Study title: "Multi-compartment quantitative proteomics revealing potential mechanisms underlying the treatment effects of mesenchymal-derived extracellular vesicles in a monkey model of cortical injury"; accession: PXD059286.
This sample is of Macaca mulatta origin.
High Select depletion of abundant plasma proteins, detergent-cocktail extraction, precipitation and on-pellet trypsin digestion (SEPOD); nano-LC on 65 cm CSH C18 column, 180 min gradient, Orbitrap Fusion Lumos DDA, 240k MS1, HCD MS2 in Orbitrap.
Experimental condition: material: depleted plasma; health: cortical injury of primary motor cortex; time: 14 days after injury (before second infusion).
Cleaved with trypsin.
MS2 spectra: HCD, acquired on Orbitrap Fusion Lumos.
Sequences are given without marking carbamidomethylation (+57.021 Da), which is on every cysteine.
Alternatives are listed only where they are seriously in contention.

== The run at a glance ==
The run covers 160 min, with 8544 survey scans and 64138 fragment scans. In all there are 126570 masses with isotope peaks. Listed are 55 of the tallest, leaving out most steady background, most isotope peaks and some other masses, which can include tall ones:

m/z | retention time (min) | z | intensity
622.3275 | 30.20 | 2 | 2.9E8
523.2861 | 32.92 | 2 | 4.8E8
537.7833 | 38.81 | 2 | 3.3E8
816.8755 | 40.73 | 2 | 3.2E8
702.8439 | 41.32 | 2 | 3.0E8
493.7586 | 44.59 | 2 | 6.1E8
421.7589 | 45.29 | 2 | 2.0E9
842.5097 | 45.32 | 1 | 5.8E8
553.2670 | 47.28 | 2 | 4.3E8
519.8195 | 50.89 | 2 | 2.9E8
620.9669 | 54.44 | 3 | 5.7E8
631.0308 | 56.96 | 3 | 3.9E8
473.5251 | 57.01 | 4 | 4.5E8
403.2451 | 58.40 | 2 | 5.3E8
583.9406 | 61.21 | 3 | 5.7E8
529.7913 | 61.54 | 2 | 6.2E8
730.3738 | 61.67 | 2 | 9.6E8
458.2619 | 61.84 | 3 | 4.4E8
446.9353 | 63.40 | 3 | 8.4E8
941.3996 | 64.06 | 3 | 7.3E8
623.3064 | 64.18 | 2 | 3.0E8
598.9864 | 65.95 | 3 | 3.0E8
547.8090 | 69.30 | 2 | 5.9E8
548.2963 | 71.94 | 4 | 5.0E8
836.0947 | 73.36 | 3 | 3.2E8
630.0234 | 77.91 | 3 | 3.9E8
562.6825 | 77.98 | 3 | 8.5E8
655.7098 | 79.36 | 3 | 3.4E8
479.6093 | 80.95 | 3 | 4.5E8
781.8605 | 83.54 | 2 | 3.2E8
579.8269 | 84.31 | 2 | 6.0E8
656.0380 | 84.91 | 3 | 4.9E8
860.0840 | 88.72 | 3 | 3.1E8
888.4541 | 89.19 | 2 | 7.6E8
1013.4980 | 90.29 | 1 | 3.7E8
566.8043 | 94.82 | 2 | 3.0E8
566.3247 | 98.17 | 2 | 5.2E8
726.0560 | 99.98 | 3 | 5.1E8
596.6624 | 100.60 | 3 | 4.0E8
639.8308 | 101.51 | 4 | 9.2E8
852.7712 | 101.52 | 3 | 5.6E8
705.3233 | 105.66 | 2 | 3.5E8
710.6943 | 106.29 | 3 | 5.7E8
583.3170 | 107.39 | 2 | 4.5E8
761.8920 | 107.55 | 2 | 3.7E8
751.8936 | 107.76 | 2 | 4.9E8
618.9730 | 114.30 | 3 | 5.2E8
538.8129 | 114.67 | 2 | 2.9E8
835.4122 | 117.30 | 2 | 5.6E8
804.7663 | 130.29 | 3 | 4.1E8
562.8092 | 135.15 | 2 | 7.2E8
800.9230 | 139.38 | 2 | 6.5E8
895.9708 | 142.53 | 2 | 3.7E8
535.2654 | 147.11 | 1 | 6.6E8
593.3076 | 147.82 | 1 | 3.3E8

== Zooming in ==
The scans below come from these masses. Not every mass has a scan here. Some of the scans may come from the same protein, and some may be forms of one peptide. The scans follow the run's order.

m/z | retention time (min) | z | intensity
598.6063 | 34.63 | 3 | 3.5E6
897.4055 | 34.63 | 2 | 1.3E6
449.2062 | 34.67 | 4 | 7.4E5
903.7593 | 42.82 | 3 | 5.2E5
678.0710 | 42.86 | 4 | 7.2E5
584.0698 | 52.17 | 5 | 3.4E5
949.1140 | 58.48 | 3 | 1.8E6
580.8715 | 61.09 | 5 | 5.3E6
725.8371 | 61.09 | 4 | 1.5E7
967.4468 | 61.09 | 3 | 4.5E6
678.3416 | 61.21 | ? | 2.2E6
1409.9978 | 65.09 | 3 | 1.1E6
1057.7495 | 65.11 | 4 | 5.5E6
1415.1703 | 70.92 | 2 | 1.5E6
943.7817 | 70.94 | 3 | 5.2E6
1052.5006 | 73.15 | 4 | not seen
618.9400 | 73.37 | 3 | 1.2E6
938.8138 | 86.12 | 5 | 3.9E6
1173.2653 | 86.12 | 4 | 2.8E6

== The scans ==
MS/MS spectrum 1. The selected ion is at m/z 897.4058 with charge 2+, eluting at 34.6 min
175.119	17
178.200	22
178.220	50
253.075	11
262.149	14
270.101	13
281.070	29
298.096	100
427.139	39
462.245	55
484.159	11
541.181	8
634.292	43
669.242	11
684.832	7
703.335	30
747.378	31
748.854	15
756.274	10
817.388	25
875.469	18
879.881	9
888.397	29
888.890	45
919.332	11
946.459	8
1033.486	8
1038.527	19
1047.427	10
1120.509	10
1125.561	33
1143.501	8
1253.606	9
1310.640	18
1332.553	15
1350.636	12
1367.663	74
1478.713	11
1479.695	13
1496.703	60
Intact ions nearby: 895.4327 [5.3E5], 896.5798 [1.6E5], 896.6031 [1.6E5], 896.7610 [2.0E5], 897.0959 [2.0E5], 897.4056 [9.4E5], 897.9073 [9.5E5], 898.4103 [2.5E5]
What each peak is:
m/z 175.119: y1
m/z 270.101: a2
m/z 298.096: b2
m/z 427.139: b3
m/z 462.245: y3
m/z 484.159: b4
m/z 541.181: b5
m/z 634.292: y5
m/z 669.242: b6
m/z 747.378: y6
m/z 748.854: y13^2+
m/z 756.274: b7
m/z 817.388: y14^2+
m/z 875.469: y7
m/z 888.397: p-H2O^2+
m/z 888.890: p-NH3^2+
m/z 919.332: b8
m/z 1038.527: y8
m/z 1047.427: b9
m/z 1125.561: y9
m/z 1143.501: b10-NH3
m/z 1253.606: y10
m/z 1310.640: y11
m/z 1332.553: b12
m/z 1350.636: y12-NH3
m/z 1367.663: y12
m/z 1478.713: y13-H2O
m/z 1479.695: y13-NH3
m/z 1496.703: y13
Potential peptides:
1. CHEGGQSYKIGDTWR (very high)
Protein: Fibronectin (FN1, G7N8U7)

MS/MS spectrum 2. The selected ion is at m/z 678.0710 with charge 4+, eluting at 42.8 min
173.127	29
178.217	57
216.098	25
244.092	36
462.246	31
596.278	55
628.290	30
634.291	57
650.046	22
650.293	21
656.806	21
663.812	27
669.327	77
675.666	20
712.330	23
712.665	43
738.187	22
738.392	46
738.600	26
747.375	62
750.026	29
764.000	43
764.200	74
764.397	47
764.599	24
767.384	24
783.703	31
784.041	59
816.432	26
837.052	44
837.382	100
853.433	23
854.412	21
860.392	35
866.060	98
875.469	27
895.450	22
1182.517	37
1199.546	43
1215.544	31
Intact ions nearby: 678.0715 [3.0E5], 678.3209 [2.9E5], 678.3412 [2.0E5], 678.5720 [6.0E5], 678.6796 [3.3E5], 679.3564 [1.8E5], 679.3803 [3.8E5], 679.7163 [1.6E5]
Relative to scan 1, this peptide measures about 915.46 Da heavier. Recurring here: that scan's y3, y5, y6 and y7.
What each peak is:
m/z 173.127: a2
m/z 244.092: internal EGG
m/z 462.246: y3
m/z 634.291: y5
m/z 712.330: y18^3+
m/z 712.665: y18^3+ iso1
m/z 747.375: y6
m/z 837.052: y21^3+
m/z 837.382: y21^3+ iso1
m/z 866.060: y22^3+
m/z 875.469: y7
Potential peptides:
1. ISCTIANRCHEGGQSYKIGDTWR (high)
Protein: Fibronectin (FN1, G7N8U7)

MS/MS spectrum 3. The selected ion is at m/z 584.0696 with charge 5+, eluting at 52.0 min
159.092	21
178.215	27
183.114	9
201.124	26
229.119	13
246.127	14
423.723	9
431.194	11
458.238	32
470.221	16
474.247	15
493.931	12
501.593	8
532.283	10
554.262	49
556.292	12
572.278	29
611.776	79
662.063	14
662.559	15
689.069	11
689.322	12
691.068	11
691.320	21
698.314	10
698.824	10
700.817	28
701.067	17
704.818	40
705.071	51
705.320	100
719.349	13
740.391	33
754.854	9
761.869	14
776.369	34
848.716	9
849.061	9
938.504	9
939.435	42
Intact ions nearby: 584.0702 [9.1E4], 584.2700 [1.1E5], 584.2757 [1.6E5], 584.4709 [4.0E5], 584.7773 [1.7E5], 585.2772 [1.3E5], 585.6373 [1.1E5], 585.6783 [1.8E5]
What each peak is:
m/z 159.092: imm W
m/z 423.723: y8^2+
m/z 474.247: y9^2+
m/z 554.262: y10^2+
m/z 556.292: y6-NH3
m/z 572.278: b10-H2O^2+
m/z 611.776: y11^2+
m/z 698.314: b12^2+
m/z 704.818: y12^2+
m/z 754.854: b13^2+
m/z 848.716: y21^3+
Potential peptides:
1. VGDTYERPKDSM[Oxidation]IWDCTCIGAGRGR (high)
Protein: Fibronectin (FN1, G7N8U7)

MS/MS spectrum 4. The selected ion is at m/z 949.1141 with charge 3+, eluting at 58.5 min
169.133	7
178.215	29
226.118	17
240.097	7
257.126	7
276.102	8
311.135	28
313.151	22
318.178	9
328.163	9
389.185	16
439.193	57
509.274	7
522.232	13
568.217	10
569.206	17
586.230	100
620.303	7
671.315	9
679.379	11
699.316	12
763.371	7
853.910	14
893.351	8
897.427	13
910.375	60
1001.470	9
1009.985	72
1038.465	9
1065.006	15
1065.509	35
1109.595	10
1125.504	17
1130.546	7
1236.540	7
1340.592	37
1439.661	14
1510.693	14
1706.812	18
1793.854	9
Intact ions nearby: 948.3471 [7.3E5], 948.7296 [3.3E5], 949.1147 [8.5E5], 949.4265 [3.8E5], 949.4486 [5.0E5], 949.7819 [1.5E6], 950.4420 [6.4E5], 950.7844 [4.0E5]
What each peak is:
m/z 226.118: internal QP
m/z 257.126: internal QQ
m/z 276.102: internal QM[Oxidation]
m/z 311.135: b3
m/z 313.151: internal PQS
m/z 318.178: y3
m/z 328.163: internal AQQ
m/z 389.185: internal QM[Oxidation]I
m/z 439.193: b4
m/z 509.274: internal PQSPV
m/z 522.232: b5-CH4SO
m/z 568.217: b5-H2O
m/z 569.206: b5-NH3
m/z 586.230: b5
m/z 671.315: a6
m/z 699.316: b6
m/z 763.371: b7-CH4SO
m/z 853.910: y16^2+
m/z 893.351: y8-NH3
m/z 897.427: y17^2+
m/z 910.375: y8
m/z 1001.470: y19-NH3^2+
m/z 1009.985: y19^2+
m/z 1038.465: y9
m/z 1065.006: y20-H2O^2+
m/z 1065.509: y20-NH3^2+
m/z 1125.504: y10
m/z 1130.546: y21^2+
m/z 1236.540: y11-NH3
m/z 1340.592: y12
m/z 1439.661: y13
m/z 1510.693: y14
m/z 1706.812: y16
m/z 1793.854: y17
Potential peptides:
1. [Gln->pyro-Glu]-QAQQM[Oxidation]IQPQSPVAVSQSKPGCYDNGK (very high)
Protein: Fibronectin (FN1, G7N8U7)

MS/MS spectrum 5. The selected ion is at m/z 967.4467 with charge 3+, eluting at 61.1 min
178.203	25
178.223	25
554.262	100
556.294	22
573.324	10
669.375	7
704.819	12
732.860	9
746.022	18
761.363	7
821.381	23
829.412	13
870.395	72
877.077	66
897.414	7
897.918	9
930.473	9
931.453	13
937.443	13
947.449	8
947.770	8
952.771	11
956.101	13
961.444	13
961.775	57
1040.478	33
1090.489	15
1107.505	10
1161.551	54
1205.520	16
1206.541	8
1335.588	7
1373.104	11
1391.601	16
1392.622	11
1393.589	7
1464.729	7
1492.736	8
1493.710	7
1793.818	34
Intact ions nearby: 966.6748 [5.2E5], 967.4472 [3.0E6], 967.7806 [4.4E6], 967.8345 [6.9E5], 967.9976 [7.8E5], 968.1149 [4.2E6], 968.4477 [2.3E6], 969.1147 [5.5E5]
What each peak is:
m/z 554.262: y10^2+
m/z 556.294: y6-NH3
m/z 573.324: y6
m/z 669.375: y7-NH3
m/z 704.819: y12^2+
m/z 761.363: y13^2+
m/z 821.381: b7
m/z 829.412: y8-NH3
m/z 870.395: y15^2+
m/z 877.077: y22^3+
m/z 897.414: b15^2+
m/z 897.918: b15^2+ iso1
m/z 930.473: y9-NH3
m/z 961.444: p-H2O^3+
m/z 961.775: p-NH3^3+
m/z 1040.478: y18^2+
m/z 1090.489: y10-NH3
m/z 1107.505: y10
m/z 1161.551: b10
m/z 1205.520: y11-NH3
m/z 1391.601: y12-NH3
m/z 1392.622: y24-NH3^2+
m/z 1464.729: a13
m/z 1492.736: b13
m/z 1793.818: b15
Potential peptides:
1. VGDTYERPKDSMIWDCTCIGAGRGR (high)
Protein: Fibronectin (FN1, G7N8U7)

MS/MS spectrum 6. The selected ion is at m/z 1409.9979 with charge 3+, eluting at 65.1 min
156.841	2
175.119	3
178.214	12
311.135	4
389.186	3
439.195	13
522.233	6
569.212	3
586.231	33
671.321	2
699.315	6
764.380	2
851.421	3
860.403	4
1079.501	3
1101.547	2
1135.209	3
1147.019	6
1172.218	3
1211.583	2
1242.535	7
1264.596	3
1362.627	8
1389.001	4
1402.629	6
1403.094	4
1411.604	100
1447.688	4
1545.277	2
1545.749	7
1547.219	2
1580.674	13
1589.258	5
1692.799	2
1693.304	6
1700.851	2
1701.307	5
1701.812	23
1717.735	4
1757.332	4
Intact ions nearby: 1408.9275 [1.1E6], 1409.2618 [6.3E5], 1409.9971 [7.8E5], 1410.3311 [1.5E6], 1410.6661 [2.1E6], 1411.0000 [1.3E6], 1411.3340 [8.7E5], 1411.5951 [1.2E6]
Relative to scan 4, the neutral mass is about 1382.65 Da heavier. Shared peaks include scan 4's b3, b4, b5 and b6. Shifted by that mass, divided by the ion's charge: scan 4's y19^2+ to 1701.307 (y29^2+ here).
What each peak is:
m/z 175.119: y1
m/z 311.135: b3
m/z 389.186: internal QM[Oxidation]I
m/z 439.195: b4
m/z 522.233: b5-CH4SO
m/z 586.231: b5
m/z 671.321: a6
m/z 699.315: b6
m/z 860.403: y6
m/z 1101.547: y8
m/z 1147.019: y18^2+
m/z 1264.596: y9
m/z 1692.799: y29-NH3^2+
m/z 1693.304: y29-NH3^2+ iso1
m/z 1701.307: y29^2+
Potential peptides:
1. [Gln->pyro-Glu]-QAQQM[Oxidation]IQPQSPVAVSQSKPGCYDNGKHYQINQQWER (high)
Protein: Fibronectin (FN1, G7N8U7)

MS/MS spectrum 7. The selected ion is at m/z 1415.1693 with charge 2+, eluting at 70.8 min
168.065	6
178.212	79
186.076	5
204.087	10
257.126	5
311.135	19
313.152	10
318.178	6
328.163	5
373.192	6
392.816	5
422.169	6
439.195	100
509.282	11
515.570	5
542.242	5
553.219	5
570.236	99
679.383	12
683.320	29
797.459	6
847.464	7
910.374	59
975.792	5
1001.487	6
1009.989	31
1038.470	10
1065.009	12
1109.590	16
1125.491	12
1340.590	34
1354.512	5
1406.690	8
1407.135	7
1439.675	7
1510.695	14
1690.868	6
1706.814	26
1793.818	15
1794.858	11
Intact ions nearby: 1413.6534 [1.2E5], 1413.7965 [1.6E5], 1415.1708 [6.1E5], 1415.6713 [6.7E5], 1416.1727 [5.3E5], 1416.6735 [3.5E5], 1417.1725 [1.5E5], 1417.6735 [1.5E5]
Against scan 4, this peptide measures about 16.00 Da lighter. The peaks in common include scan 4's y8, y9, y10, y12, y13, y14, y16 and y19^2+. Moved by the same mass: that scan's b5 to 570.236, b6 to 683.320.
What each peak is:
m/z 257.126: internal QQ
m/z 311.135: b3
m/z 313.152: internal PQS
m/z 318.178: y3
m/z 328.163: internal AQQ
m/z 373.192: internal QMI
m/z 422.169: b4-NH3
m/z 439.195: b4
m/z 542.242: a5
m/z 570.236: b5
m/z 683.320: b6
m/z 910.374: y8
m/z 1009.989: y19^2+
m/z 1038.470: y9
m/z 1065.009: y20-H2O^2+
m/z 1125.491: y10
m/z 1340.590: y12
m/z 1439.675: y13
m/z 1510.695: y14
m/z 1706.814: y16
Potential peptides:
1. [Gln->pyro-Glu]-QAQQMIQPQSPVAVSQSKPGCYDNGK (very high)
Protein: Fibronectin (FN1, G7N8U7)

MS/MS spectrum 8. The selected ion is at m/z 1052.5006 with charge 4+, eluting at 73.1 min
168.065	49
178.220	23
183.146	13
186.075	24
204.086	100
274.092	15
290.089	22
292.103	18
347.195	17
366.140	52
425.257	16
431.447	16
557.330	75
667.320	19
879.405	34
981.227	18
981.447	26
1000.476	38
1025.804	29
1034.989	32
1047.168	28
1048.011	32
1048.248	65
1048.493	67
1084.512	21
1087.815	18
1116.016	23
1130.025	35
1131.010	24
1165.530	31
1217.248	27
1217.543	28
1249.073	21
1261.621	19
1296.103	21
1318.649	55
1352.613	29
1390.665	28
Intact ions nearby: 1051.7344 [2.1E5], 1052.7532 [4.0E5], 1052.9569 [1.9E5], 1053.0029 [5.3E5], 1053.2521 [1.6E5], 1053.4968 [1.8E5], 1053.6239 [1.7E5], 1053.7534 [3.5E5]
What each peak is:
m/z 347.195: y3
m/z 557.330: y5
m/z 667.320: b17^3+
m/z 879.405: b15^2+
m/z 1000.476: b17^2+
m/z 1130.025: b19^2+
m/z 1261.621: y10
m/z 1318.649: y11
Potential peptides:
1. IGDTWRRPHETGGYMLECVCLGNGKGEWTCKPIAEK isolated at M+1 (low)
2. IGDTWRRPHETGGYMLECVCLGN[Deamidated]GKGEWTCKPIAEK (very low)
Either deamidation, or the instrument picked a heavier isotope.
Protein: Fibronectin (FN1, G7N8U7), if the peptide is right

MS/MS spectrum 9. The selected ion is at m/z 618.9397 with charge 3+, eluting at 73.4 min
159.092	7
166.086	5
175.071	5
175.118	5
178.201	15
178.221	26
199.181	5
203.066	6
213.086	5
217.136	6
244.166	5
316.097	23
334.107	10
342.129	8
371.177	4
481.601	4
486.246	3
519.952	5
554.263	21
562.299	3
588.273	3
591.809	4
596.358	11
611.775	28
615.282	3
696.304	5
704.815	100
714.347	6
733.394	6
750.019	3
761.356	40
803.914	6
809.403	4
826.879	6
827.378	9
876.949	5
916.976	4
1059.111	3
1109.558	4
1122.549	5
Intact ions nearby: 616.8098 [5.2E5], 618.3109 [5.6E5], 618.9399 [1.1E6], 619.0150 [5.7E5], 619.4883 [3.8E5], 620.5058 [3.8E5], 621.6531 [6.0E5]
Compared with scan 5, the neutral mass is about 1045.52 Da lighter. The peaks in common include that scan's y10^2+, y12^2+ and y13^2+.
What each peak is:
m/z 159.092: imm W
m/z 175.071: a2
m/z 175.118: y1
m/z 203.066: b2
m/z 316.097: b3-H2O
m/z 334.107: b3
m/z 554.263: y10^2+
m/z 611.775: y11^2+
m/z 696.304: y12-NH3^2+
m/z 704.815: y12^2+
m/z 761.356: y13^2+
m/z 826.879: y14^2+
m/z 827.378: y14^2+ iso1
Potential peptides:
1. DSMIWDCTCIGAGRGR (high)
Protein: Fibronectin (FN1, G7N8U7)

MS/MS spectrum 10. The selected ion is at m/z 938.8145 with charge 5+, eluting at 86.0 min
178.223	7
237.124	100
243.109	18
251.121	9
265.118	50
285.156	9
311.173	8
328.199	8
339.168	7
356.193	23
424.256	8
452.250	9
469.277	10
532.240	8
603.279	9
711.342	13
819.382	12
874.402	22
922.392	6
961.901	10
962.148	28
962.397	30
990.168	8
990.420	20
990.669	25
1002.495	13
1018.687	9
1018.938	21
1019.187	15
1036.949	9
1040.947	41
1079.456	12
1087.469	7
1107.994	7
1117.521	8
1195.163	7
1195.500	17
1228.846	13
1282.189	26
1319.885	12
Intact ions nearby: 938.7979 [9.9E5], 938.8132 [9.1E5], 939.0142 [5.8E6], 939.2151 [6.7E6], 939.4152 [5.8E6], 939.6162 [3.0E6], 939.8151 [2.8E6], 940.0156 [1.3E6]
What each peak is:
m/z 237.124: a2
m/z 243.109: internal GNA
m/z 265.118: b2
m/z 285.156: internal LGN
m/z 356.193: internal LGNA
m/z 532.240: b5-NH3
m/z 603.279: b6-NH3
m/z 711.342: y6
m/z 874.402: y7
m/z 1002.495: y8
m/z 1040.947: y17^2+
m/z 1087.469: y28^3+
m/z 1117.521: y9
m/z 1195.163: y30^3+
m/z 1195.500: y30^3+ iso1
m/z 1228.846: y31^3+
m/z 1282.189: y32^3+
m/z 1319.885: y33^3+
Potential peptides:
1. TYLGNALICTCYGGSRGFNCESKPEAEETCFDKYTGNTYR (high)
Protein: Fibronectin (FN1, G7N8U7)

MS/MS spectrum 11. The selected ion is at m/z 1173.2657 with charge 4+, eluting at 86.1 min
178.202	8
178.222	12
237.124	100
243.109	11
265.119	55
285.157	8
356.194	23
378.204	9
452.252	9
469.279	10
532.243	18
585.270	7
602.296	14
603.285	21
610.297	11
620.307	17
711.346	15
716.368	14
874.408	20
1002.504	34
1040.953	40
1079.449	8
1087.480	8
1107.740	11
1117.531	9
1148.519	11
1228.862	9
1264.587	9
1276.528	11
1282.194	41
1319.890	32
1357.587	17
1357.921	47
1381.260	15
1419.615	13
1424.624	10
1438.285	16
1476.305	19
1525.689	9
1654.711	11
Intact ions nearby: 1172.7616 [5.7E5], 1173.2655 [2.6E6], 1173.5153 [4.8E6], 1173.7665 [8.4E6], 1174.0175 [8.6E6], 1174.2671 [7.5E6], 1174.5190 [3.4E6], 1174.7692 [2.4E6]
The same neutral mass as scan 10, in a different charge state and at about the same time. Shared peaks include scan 10's y7, y8, y9, y17^2+, y28^3+, y31^3+, y32^3+ and y33^3+.
What each peak is:
m/z 237.124: a2
m/z 243.109: internal GNA
m/z 265.119: b2
m/z 285.157: internal LGN
m/z 356.194: internal LGNA
m/z 378.204: b3
m/z 532.243: b5-NH3
m/z 602.296: b6-H2O
m/z 603.285: b6-NH3
m/z 610.297: y5
m/z 620.307: b6
m/z 711.346: y6
m/z 716.368: b7-NH3
m/z 874.408: y7
m/z 1002.504: y8
m/z 1040.953: y17^2+
m/z 1087.480: y28^3+
m/z 1117.531: y9
m/z 1148.519: y19^2+
m/z 1228.862: y31^3+
m/z 1264.587: y10
m/z 1282.194: y32^3+
m/z 1319.890: y33^3+
m/z 1357.587: y34^3+
m/z 1357.921: y34^3+ iso1
m/z 1381.260: y35^3+
m/z 1424.624: y11
m/z 1438.285: y37^3+
m/z 1525.689: y12
m/z 1654.711: y13
Potential peptides:
1. TYLGNALICTCYGGSRGFNCESKPEAEETCFDKYTGNTYR (high)
Protein: Fibronectin (FN1, G7N8U7)

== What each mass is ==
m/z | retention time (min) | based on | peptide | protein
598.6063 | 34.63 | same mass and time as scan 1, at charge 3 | CHEGGQSYKIGDTWR | FN1
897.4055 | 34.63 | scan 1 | CHEGGQSYKIGDTWR | FN1
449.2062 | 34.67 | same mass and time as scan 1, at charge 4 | CHEGGQSYKIGDTWR | FN1
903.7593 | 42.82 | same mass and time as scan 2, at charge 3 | ISCTIANRCHEGGQSYKIGDTWR | FN1
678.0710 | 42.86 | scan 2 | ISCTIANRCHEGGQSYKIGDTWR | FN1
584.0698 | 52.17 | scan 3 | VGDTYERPKDSM[Oxidation]IWDCTCIGAGRGR | FN1
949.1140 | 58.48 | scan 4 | [Gln->pyro-Glu]-QAQQM[Oxidation]IQPQSPVAVSQSKPGCYDNGK | FN1
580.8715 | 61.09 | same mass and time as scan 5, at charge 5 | VGDTYERPKDSMIWDCTCIGAGRGR | FN1
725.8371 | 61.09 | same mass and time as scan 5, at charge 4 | VGDTYERPKDSMIWDCTCIGAGRGR | FN1
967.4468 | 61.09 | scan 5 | VGDTYERPKDSMIWDCTCIGAGRGR | FN1
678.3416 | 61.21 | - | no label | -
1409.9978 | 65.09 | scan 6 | [Gln->pyro-Glu]-QAQQM[Oxidation]IQPQSPVAVSQSKPGCYDNGKHYQINQQWER | FN1
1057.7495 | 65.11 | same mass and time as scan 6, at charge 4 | [Gln->pyro-Glu]-QAQQM[Oxidation]IQPQSPVAVSQSKPGCYDNGKHYQINQQWER | FN1
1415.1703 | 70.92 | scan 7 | [Gln->pyro-Glu]-QAQQMIQPQSPVAVSQSKPGCYDNGK | FN1
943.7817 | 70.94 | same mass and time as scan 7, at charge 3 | [Gln->pyro-Glu]-QAQQMIQPQSPVAVSQSKPGCYDNGK | FN1
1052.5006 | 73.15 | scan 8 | IGDTWRRPHETGGYMLECVCLGNGKGEWTCKPIAEK isolated at M+1 (uncertain) | FN1, if the peptide is right
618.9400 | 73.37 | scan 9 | DSMIWDCTCIGAGRGR | FN1
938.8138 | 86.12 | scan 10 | TYLGNALICTCYGGSRGFNCESKPEAEETCFDKYTGNTYR | FN1
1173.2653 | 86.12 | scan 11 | TYLGNALICTCYGGSRGFNCESKPEAEETCFDKYTGNTYR | FN1

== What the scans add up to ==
- Scans 1, 2, 3, 4, 5, 6, 7, 9, 10 and 11: 7 peptides of Fibronectin (FN1, G7N8U7). These scans cover residues 32-155 of its 2477 residues. Scan 8 may belong here too.